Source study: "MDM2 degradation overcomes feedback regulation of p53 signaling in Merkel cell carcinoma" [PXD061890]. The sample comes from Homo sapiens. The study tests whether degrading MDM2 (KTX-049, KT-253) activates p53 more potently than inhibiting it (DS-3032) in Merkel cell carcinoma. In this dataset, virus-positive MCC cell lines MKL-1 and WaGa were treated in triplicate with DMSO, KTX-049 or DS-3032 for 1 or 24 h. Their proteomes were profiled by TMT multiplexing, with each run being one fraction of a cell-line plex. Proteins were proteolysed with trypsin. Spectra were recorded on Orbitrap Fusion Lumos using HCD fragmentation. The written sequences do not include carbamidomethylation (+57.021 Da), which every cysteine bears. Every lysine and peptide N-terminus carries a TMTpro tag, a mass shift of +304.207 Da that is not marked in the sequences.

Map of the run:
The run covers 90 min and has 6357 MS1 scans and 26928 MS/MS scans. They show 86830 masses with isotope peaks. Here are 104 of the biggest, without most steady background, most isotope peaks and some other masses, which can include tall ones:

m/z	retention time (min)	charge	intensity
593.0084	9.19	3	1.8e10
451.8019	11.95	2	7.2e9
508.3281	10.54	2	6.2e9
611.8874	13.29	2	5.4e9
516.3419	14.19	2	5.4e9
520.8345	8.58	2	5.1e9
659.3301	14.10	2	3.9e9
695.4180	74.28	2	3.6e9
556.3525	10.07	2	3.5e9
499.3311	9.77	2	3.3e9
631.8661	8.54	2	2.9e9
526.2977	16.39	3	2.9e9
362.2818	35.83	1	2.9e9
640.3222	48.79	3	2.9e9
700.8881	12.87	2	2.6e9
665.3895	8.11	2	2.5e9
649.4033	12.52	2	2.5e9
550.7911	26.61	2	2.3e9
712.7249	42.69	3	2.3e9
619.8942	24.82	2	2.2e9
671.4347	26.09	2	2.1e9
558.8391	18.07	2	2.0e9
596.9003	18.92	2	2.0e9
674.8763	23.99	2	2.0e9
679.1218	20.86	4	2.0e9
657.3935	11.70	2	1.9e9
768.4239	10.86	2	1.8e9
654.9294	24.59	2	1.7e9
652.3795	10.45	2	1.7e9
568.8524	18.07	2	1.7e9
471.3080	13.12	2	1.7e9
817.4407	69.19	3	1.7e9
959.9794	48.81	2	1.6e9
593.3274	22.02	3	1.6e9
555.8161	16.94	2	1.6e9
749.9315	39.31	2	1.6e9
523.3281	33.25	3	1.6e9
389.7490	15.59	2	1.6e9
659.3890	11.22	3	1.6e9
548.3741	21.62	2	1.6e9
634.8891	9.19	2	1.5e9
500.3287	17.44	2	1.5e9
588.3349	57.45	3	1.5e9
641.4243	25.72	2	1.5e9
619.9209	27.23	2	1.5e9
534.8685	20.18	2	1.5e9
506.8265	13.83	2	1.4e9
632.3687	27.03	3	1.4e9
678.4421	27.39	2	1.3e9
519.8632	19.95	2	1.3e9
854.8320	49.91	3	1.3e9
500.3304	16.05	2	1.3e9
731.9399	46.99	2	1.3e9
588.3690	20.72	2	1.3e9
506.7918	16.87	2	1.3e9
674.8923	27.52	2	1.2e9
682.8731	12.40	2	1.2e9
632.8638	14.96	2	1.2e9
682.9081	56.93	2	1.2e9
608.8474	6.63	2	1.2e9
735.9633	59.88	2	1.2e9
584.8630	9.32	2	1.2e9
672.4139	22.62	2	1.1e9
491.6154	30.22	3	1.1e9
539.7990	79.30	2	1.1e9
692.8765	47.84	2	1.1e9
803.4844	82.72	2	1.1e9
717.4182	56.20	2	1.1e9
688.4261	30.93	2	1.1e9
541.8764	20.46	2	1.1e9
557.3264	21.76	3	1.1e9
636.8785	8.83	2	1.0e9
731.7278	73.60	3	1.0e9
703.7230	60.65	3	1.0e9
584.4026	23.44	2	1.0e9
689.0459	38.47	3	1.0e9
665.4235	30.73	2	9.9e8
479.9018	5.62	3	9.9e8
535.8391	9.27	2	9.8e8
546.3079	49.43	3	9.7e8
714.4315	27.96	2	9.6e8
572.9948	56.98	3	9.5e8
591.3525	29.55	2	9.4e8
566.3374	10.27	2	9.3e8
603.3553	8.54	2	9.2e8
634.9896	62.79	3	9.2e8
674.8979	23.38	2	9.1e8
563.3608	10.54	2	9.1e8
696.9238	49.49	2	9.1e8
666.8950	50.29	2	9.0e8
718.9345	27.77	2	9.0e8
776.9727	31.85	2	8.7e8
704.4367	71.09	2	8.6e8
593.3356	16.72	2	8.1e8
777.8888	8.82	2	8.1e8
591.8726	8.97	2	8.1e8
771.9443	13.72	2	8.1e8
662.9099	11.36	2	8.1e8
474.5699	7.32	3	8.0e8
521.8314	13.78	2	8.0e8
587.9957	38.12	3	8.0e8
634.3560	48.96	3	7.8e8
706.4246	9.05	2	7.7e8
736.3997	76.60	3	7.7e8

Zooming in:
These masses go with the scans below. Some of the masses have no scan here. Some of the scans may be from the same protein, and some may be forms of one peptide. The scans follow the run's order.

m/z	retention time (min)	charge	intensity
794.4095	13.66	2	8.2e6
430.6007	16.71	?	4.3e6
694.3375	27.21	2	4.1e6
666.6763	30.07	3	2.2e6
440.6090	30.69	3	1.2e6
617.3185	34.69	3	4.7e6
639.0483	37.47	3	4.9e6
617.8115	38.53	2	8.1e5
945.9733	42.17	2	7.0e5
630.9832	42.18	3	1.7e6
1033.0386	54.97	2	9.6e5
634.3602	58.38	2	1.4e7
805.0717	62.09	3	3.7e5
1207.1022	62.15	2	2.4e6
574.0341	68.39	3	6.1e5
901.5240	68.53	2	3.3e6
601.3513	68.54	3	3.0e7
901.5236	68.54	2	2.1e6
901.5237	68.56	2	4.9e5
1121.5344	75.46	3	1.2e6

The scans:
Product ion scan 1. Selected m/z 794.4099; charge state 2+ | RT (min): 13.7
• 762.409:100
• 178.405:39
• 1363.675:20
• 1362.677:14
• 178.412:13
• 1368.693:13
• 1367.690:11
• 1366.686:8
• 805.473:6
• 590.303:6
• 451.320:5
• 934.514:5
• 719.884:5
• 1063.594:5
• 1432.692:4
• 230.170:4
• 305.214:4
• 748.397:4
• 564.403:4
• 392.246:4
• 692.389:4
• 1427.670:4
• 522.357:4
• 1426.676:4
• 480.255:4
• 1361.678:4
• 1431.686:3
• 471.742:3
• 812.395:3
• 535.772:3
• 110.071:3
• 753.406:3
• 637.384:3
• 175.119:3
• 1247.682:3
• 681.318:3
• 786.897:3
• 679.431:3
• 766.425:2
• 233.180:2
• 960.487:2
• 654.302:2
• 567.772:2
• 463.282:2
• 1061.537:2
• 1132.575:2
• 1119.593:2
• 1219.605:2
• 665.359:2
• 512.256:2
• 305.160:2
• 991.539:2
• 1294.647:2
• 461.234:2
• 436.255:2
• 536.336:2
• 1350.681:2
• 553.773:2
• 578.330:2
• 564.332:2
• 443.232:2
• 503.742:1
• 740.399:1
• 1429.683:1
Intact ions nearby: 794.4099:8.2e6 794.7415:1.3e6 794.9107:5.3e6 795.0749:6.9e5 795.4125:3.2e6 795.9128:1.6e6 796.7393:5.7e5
Putative IDs: {"SATGALEGQM(+15.99)FR": "90%"}
Protein: Cathepsin L2 (CTSV, O60911) (or a close relative)
Peak labels: y1 175.12; y5 654.30; b1 392.25; b2 463.28; b3 564.33; b5 692.39; b6 805.47; b7 934.51; b8 991.54; b9 1119.59; y2-NH3 305.16; y5-CH4SO 590.30; y9-CH4SO 960.49; y9-H2O++ 503.74; y10-CH4SO 1061.54; y11-CH4SO 1132.58; a3 536.34; precursor-CH4SO++ 762.41; whole tag 305.21

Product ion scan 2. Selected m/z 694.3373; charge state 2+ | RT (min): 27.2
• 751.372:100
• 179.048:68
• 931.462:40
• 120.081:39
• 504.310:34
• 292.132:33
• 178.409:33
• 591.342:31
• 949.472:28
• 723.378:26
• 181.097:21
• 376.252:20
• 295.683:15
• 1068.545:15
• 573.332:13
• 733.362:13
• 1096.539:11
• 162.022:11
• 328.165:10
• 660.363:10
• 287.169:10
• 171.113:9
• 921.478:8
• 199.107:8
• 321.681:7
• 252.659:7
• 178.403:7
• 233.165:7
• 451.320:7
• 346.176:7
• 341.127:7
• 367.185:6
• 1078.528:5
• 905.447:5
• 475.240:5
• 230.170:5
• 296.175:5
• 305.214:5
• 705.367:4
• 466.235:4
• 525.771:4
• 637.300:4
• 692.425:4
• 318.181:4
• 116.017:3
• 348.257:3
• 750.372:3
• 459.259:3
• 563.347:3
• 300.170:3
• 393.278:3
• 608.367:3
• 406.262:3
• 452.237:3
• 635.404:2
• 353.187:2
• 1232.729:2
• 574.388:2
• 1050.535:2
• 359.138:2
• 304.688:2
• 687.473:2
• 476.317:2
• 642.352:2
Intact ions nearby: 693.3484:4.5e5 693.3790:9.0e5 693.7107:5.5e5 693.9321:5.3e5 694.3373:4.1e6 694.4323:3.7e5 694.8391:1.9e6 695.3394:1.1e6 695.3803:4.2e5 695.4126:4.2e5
Putative IDs: {"AQSCPTFLC": "99%"}
Protein: ATP synthase mitochondrial F1 complex assembly factor 1 (ATPAF1, Q5TC12)
Peak labels: y1 179.05; y2 292.13; y5 637.30; b1 376.25; b2 504.31; b3 591.34; b4 751.37; b6 949.47; b7 1096.54; b3-H2O 573.33; b4-H2O 733.36; b6-H2O 931.46; b7-H2O 1078.53; a1 348.26; a2 476.32; a3 563.35; a4 723.38; a6 921.48; a7 1068.55; internal PT-CO 171.11; internal PT-H2O 181.10; internal PT 199.11; internal PTF-H2O 328.17; internal CPT-H2O 341.13; internal PTF 346.18; internal CPT 359.14; internal PTFL 459.26; immonium F 120.08; whole tag 305.21

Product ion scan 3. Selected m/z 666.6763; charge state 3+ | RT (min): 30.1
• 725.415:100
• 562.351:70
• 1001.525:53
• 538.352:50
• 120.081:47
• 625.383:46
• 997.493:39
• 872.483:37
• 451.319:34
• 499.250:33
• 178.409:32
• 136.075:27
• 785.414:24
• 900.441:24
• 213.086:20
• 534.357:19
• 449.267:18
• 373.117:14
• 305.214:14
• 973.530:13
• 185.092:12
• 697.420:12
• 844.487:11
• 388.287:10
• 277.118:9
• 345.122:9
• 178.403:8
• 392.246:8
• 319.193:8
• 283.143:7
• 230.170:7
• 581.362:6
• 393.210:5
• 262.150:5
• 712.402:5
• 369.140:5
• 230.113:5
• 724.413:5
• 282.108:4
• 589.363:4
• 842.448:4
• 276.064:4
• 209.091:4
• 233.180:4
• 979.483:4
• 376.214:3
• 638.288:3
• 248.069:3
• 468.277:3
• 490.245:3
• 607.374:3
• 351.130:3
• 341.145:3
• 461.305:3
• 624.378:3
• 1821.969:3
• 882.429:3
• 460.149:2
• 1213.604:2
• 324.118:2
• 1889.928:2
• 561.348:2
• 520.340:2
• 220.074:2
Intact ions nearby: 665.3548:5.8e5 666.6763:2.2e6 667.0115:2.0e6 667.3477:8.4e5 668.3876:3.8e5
Putative IDs: {"SGIYFEPDCSSK": "99%"}
Protein: Cathepsin L2 (CTSV, O60911)
Peak labels: y1 451.32; y2 538.35; y3 625.38; y4 785.41; y4++ 393.21; y5 900.44; y6 997.49; y6++ 499.25; b1 392.25; b2 449.27; b3 562.35; b4 725.42; b5 872.48; b6 1001.53; b8 1213.60; y2-H2O 520.34; y3-H2O 607.37; y5-H2O 882.43; y6-H2O 979.48; y6-H2O++ 490.25; a3 534.36; a4 697.42; a5 844.49; a6 973.53; internal PD-CO 185.09; internal PD 213.09; internal CS-CO 220.07; internal CS 248.07; internal DC 276.06; internal FE 277.12; internal PDC 373.12; internal PDCS 460.15; immonium F 120.08; immonium Y 136.08; whole tag 305.21

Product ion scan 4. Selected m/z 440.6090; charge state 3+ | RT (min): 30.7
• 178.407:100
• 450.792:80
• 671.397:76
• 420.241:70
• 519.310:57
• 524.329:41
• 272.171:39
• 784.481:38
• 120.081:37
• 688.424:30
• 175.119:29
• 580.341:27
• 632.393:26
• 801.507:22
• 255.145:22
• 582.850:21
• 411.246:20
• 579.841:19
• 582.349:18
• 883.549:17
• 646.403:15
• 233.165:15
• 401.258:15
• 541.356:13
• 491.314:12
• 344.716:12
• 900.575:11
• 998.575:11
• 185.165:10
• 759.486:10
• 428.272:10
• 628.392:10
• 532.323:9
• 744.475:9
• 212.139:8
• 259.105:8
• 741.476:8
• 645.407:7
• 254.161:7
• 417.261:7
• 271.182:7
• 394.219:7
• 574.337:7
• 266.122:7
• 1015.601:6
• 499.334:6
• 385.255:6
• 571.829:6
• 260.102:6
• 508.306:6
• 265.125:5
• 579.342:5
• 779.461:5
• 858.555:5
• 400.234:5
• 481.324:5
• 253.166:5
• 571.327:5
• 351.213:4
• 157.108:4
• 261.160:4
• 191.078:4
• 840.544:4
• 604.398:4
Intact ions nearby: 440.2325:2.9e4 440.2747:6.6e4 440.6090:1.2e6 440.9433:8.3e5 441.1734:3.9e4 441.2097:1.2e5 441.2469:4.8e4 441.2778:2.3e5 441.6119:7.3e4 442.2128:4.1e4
Putative IDs: {"DVLFIRPR": "99%"}
Protein: Protein Jade-3 (JADE3, Q92613)
Peak labels: y1 175.12; y2 272.17; y3 428.27; y4 541.36; y4++ 271.18; y5 688.42; y5++ 344.72; y6 801.51; y6++ 401.26; y7 900.58; y7++ 450.79; b1 420.24; b2 519.31; b3 632.39; b4 779.46; y1-H2O 157.11; y2-H2O 254.16; y2-NH3 255.15; y3-NH3 411.25; y4-NH3 524.33; y5-NH3 671.40; y6-NH3 784.48; y7-NH3 883.55; a2 491.31; a3 604.40; internal LF-CO 233.17; internal LF 261.16; internal FIR 417.26; immonium F 120.08

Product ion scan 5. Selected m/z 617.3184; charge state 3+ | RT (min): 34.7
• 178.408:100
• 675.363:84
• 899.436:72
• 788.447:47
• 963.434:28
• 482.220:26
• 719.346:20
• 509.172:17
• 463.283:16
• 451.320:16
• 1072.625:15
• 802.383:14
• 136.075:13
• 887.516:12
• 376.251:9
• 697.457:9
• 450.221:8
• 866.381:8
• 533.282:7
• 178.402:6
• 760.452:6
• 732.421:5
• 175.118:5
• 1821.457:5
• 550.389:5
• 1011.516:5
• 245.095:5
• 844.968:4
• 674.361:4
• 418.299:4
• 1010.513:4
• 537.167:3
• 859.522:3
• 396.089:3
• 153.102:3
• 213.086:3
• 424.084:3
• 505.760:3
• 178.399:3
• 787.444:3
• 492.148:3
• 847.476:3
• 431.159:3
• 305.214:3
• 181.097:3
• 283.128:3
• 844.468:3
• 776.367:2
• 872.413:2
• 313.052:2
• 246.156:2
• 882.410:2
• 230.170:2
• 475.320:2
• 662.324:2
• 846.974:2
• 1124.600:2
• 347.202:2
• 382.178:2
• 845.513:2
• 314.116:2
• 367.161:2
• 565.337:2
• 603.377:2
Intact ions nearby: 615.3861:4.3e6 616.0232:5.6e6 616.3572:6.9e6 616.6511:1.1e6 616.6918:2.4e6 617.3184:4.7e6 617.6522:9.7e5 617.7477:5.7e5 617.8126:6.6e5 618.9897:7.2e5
Putative IDs: {"ASPDLVPM(+15.99)GEWTAR": "99%"}
Protein: AP-2 complex subunit alpha-1 (AP2A1, O95782)
Peak labels: y1 175.12; y2 246.16; y3 347.20; y4 533.28; y5 662.32; y6 719.35; y7 866.38; y8 963.43; y8++ 482.22; b1 376.25; b2 463.28; b4 675.36; b5 788.45; b6 887.52; y7-CH4SO 802.38; y8-CH4SO 899.44; y8-CH4SO++ 450.22; a5 760.45; a6 859.52; internal PD 213.09; internal PM(+15.99) 245.10; internal PM(+15.99)GE 431.16; whole tag 305.21

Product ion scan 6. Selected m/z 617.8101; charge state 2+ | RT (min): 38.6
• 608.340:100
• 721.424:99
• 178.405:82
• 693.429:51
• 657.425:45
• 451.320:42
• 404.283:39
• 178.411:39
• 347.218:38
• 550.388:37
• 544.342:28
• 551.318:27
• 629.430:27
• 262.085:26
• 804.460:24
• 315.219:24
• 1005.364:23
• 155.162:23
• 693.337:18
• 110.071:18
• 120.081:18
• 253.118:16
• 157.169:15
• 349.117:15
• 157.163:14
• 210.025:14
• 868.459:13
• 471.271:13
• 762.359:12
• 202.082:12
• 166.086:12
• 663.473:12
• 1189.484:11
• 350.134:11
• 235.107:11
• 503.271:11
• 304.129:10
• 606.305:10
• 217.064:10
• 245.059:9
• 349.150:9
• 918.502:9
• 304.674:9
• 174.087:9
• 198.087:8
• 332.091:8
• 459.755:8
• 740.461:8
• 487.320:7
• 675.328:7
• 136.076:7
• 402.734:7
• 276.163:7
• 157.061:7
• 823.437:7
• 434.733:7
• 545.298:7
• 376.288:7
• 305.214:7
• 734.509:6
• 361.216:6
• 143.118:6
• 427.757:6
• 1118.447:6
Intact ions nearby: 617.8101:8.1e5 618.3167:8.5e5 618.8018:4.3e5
Putative IDs: unidentified

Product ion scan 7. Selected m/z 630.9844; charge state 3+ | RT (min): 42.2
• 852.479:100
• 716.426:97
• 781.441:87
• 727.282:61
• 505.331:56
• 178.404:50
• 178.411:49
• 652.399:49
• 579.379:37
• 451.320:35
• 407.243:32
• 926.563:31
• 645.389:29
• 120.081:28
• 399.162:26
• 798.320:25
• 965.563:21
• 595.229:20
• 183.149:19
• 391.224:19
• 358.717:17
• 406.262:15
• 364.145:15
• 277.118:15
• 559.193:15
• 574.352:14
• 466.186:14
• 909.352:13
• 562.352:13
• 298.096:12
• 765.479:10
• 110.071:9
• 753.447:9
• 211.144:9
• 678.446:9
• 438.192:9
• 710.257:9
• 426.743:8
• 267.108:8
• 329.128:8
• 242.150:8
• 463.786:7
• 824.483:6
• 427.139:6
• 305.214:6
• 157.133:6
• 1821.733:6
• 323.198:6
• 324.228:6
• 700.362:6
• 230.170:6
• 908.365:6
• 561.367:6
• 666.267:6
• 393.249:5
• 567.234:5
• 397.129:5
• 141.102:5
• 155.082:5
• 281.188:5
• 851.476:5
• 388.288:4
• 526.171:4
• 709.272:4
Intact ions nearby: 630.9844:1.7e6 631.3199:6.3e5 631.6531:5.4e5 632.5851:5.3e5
Putative IDs: {"TVFEALQAPACHEN": "99%"}
Protein: AP-2 complex subunit alpha-1 (AP2A1, O95782) (or a close relative)
Peak labels: y3 399.16; y4 559.19; y6 727.28; y6++ 364.15; y7 798.32; b1 406.26; b2 505.33; b3 652.40; b4 781.44; b5 852.48; b6 965.56; y6-H2O 709.27; y6-NH3 710.26; y8-H2O 908.37; y8-NH3 909.35; a4 753.45; a5 824.48; internal LQ 242.15; internal HE 267.11; internal FE 277.12; internal CH 298.10; internal PAC 329.13; internal CHE 427.14; internal PACH 466.19; internal PACHE 595.23; immonium H 110.07; immonium F 120.08; whole tag 305.21

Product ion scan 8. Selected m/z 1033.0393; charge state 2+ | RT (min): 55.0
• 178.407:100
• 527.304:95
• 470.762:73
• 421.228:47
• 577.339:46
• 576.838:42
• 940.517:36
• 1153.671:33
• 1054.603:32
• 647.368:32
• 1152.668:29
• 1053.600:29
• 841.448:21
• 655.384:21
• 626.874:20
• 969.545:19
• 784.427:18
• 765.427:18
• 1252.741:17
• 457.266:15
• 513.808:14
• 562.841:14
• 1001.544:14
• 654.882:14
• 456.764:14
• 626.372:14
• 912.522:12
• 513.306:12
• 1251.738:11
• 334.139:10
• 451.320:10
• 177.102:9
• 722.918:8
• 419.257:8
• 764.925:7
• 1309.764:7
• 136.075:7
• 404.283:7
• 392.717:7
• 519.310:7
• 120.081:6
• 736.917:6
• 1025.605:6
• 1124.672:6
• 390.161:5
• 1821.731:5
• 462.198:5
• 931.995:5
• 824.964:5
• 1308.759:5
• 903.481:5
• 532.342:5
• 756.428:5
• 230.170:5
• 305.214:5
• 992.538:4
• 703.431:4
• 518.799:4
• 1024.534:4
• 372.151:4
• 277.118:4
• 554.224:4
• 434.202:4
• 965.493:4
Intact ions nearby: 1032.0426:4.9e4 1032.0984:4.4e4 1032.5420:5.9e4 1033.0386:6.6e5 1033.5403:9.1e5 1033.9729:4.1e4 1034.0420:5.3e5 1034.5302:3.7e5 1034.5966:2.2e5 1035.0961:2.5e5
Putative IDs: {"NLDHGVLVVGYGFEGAN": "99%"}
Protein: Cathepsin L2 (CTSV, O60911)
Peak labels: y4 390.16; b1 419.26; b2 532.34; b3 647.37; b4 784.43; b5 841.45; b6 940.52; b7 1053.60; b8 1152.67; b8++ 576.84; b9 1251.74; b9++ 626.37; b10 1308.76; b10++ 654.88; b12++ 764.93; y4-H2O 372.15; a4 756.43; a6 912.52; a7 1025.61; a8 1124.67; internal GFE 334.14; immonium F 120.08; immonium Y 136.08; whole tag 305.21; b8++ 13C 577.34; b9++ 13C 626.87; b10++ 13C 655.38; b7 13C 1054.60; b8 13C 1153.67; b10 13C 1309.76

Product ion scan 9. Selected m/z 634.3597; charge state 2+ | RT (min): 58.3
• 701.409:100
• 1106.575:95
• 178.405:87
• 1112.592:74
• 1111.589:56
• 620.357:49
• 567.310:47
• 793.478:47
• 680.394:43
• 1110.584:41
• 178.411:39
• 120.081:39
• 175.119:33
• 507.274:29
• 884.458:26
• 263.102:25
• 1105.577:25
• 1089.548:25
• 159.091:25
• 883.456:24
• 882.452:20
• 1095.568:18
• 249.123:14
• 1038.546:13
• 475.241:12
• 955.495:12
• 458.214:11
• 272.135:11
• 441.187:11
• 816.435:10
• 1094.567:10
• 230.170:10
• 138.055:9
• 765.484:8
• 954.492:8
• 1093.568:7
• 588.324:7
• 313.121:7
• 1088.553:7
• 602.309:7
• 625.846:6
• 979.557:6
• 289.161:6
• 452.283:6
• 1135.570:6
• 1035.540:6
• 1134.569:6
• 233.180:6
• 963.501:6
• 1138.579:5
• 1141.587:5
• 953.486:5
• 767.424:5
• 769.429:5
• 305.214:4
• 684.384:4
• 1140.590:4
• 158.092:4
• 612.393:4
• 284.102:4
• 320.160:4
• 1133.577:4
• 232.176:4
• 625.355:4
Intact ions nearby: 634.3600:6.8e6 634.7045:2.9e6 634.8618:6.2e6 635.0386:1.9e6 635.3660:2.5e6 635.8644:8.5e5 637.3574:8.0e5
Putative IDs: {"FDLIWNR": "99%"}
Protein: ATP synthase mitochondrial F1 complex assembly factor 1 (ATPAF1, Q5TC12)
Peak labels: y1 175.12; y2 289.16; y3 475.24; y4 588.32; y5 701.41; y6 816.44; b1 452.28; b2 567.31; b3 680.39; b4 793.48; b5 979.56; y1-NH3 158.09; y2-NH3 272.14; y3-NH3 458.21; y5-NH3 684.38; a4 765.48; precursor-H2O++ 625.36; precursor-NH3++ 625.85; immonium F 120.08; immonium W 159.09; whole tag 305.21

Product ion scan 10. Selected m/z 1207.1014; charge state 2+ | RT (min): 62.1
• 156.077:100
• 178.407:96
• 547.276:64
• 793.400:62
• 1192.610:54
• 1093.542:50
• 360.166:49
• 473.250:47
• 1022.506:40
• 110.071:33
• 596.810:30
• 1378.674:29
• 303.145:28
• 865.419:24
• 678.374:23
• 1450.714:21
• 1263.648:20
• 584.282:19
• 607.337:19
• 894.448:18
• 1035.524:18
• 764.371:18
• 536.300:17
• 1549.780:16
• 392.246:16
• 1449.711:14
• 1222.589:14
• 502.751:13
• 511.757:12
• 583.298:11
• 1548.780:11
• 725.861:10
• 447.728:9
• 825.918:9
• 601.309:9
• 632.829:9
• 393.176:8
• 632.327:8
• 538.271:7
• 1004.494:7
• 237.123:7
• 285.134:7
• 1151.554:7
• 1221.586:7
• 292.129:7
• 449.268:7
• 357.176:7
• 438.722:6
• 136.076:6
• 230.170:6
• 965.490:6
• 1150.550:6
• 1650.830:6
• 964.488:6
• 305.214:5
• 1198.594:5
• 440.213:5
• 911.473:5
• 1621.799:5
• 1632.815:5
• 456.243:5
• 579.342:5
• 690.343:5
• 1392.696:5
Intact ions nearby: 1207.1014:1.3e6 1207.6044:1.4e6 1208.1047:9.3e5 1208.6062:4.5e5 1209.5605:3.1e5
Putative IDs: {"SGSAADTQAVADAVTYQLGFH": "99%"}
Protein: Proteasome subunit beta type-6 (PSMB6, P28072)
Peak labels: y1 156.08; y2 303.15; y3 360.17; y4 473.25; y5 601.31; y6 764.37; y7 865.42; y8 964.49; y9 1035.52; y10 1150.55; y11 1221.59; b1 392.25; b2 449.27; b3 536.30; b4 607.34; b5 678.37; b6 793.40; b7 894.45; b8 1022.51; b9 1093.54; b10 1192.61; b11 1263.65; b12 1378.67; b13 1449.71; b14 1548.78; y2-H2O 285.13; y5-NH3 584.28; b8-H2O 1004.49; b15-NH3 1632.82; a4 579.34; precursor-NH3++ 1198.59; internal YQ 292.13; internal AVAD 357.18; internal TYQ 393.18; immonium H 110.07; immonium Y 136.08; whole tag 305.21; y8 13C 965.49; y10 13C 1151.55; b13 13C 1450.71; b14 13C 1549.78

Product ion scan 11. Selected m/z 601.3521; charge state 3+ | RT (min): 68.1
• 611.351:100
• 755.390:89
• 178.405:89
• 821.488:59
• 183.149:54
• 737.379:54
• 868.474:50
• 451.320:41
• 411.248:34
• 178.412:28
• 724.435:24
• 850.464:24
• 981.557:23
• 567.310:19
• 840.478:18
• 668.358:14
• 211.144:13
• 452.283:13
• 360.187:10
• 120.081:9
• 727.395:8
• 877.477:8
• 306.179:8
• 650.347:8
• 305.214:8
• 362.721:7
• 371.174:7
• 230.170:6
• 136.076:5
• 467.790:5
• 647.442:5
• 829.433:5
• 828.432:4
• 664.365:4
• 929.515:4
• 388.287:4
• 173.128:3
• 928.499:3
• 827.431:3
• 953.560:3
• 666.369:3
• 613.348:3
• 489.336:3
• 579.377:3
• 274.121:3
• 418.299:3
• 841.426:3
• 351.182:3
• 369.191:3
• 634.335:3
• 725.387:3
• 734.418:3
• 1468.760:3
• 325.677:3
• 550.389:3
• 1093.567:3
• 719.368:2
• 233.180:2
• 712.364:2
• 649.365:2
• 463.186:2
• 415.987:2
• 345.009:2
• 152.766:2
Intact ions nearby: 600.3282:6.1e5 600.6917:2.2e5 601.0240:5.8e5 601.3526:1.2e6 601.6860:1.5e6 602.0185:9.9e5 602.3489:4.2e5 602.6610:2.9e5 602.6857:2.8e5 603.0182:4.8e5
Putative IDs: {"FDTSILPICK": "99%"}
Protein: Testican-1 (SPOCK1, Q08629) (or a close relative)
Peak labels: y1 451.32; y2 611.35; y2++ 306.18; y3 724.44; y3++ 362.72; y4 821.49; y4++ 411.25; y5++ 467.79; b1 452.28; b2 567.31; b3 668.36; b4 755.39; b5 868.47; b6 981.56; b3-H2O 650.35; b4-H2O 737.38; b5-H2O 850.46; a4 727.40; a5 840.48; a6 953.56; internal LP-CO 183.15; internal LP 211.14; internal IC 274.12; internal PIC 371.17; immonium F 120.08; whole tag 305.21

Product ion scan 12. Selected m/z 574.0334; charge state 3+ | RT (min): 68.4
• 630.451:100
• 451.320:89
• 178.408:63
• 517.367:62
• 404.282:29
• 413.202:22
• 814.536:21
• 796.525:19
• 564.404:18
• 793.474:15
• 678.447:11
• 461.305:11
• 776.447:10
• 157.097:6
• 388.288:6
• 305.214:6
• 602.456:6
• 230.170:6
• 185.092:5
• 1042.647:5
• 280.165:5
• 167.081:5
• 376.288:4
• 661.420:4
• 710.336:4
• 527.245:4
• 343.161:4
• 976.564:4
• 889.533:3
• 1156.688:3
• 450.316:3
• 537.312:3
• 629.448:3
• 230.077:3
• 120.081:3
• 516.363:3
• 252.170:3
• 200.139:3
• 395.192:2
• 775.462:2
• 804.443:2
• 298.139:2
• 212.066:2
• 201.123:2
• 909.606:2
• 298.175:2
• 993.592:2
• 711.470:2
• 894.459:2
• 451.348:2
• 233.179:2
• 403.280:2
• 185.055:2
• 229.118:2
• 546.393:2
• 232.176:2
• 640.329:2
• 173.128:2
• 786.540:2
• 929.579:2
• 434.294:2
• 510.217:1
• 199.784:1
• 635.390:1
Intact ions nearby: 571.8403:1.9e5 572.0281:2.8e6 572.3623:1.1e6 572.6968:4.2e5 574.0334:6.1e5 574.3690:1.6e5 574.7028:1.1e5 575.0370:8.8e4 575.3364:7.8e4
Putative IDs: {"VILPSIDNIK": "99%"}
Protein: Polypeptide N-acetylgalactosaminyltransferase 17 (GALNT17, Q6IS24)
Peak labels: y1 451.32; y2 564.40; y3 678.45; y4 793.47; y6 993.59; b1 404.28; b2 517.37; b3 630.45; b5 814.54; b7 1042.65; b8 1156.69; y1-NH3 434.29; y2-H2O 546.39; y3-NH3 661.42; y4-H2O 775.46; y4-NH3 776.45; y5-NH3 889.53; y6-NH3 976.56; y7-NH3++ 537.31; b5-H2O 796.53; b6-H2O 909.61; a1 376.29; a3 602.46; a5 786.54; internal PS-CO 157.10; internal PS-H2O 167.08; internal SI-CO 173.13; internal PS 185.09; internal SI 201.12; internal ID 229.12; internal DN 230.08; internal LPS-H2O 280.17; internal LPS 298.18; internal IDN 343.16; internal PSID 413.20; internal PSIDN 527.25; internal PSIDNI 640.33; whole tag 305.21

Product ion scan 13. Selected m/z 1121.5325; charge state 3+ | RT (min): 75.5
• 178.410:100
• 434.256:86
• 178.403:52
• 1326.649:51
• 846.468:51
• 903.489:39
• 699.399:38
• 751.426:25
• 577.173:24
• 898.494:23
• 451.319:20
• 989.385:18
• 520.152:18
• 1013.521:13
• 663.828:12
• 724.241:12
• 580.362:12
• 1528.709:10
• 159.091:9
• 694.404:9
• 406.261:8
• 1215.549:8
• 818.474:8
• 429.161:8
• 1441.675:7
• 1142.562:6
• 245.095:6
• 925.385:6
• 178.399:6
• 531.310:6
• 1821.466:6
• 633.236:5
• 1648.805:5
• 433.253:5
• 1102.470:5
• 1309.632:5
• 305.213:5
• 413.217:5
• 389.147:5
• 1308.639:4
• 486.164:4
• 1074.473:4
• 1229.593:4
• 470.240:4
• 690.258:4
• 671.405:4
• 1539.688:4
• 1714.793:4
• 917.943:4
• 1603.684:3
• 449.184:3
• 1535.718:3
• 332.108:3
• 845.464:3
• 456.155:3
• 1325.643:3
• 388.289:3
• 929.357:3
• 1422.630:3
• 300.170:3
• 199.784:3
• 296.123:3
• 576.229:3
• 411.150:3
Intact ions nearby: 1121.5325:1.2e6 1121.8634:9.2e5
Putative IDs: {"EPPAFGPM(+15.99)CDLLWSDPSEDFGNEK": "99%"}
Protein: Serine/threonine-protein phosphatase 2B catalytic subunit beta isoform (PPP3CB, P16298)
Peak labels: y1 451.32; y2 580.36; y3 694.40; y4 751.43; y5 898.49; y6 1013.52; y7 1142.56; y8 1229.59; y9 1326.65; y9++ 663.83; y10 1441.68; y11 1528.71; y12 1714.79; b1 434.26; b2 531.31; b4 699.40; b5 846.47; b6 903.49; b10 1422.63; b11 1535.72; b12 1648.81; y9-H2O 1308.64; y9-NH3 1309.63; a1 406.26; a4 671.41; a5 818.47; internal PM(+15.99) 245.10; internal LW 300.17; internal SED 332.11; internal CDL 389.15; internal PPAF 413.22; internal DPSE 429.16; internal FGPM(+15.99) 449.18; internal PPAFG 470.24; internal PM(+15.99)CD 520.15; internal PSEDF 576.23; internal PM(+15.99)CDL 633.24; immonium W 159.09; whole tag 305.21

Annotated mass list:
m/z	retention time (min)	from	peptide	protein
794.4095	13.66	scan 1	SATGALEGQM(+15.99)FR	CTSV (or a close relative)
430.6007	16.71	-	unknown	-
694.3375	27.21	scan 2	AQSCPTFLC	ATPAF1
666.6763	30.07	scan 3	SGIYFEPDCSSK	CTSV
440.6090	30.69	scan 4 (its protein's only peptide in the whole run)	DVLFIRPR	JADE3 (rests on one peptide)
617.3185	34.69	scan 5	ASPDLVPM(+15.99)GEWTAR	AP2A1
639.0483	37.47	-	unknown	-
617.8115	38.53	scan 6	unknown	-
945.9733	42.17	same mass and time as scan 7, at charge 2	TVFEALQAPACHEN	AP2A1 (or a close relative)
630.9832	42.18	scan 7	TVFEALQAPACHEN	AP2A1 (or a close relative)
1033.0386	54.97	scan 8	NLDHGVLVVGYGFEGAN	CTSV
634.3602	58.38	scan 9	FDLIWNR	ATPAF1
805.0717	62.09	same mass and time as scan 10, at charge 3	SGSAADTQAVADAVTYQLGFH	PSMB6
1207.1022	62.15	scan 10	SGSAADTQAVADAVTYQLGFH	PSMB6
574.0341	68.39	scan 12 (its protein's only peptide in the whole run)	VILPSIDNIK	GALNT17 (rests on one peptide)
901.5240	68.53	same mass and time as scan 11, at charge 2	FDTSILPICK	SPOCK1 (or a close relative)
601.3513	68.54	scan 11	FDTSILPICK	SPOCK1 (or a close relative)
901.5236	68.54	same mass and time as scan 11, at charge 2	FDTSILPICK	SPOCK1 (or a close relative)
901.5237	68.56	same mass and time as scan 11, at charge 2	FDTSILPICK	SPOCK1 (or a close relative)
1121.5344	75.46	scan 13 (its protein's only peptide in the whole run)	EPPAFGPM(+15.99)CDLLWSDPSEDFGNEK	PPP3CB (rests on one peptide)

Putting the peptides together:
- Scans 1, 3 and 8: 3 peptides of Cathepsin L2 (CTSV, O60911). These scans cover residues 142-153 and 262-290 of its 334 residues. 1 of the peptides could also come from a close relative.
- Scans 2 and 9: 2 peptides of ATP synthase mitochondrial F1 complex assembly factor 1 (ATPAF1, Q5TC12). These scans cover residues 184-199 of its 328 residues.
- Scans 5 and 7: 2 peptides of AP-2 complex subunit alpha-1 (AP2A1, O95782). These scans cover residues 178-191 and 482-495 of its 977 residues. 1 of the peptides could also come from a close relative.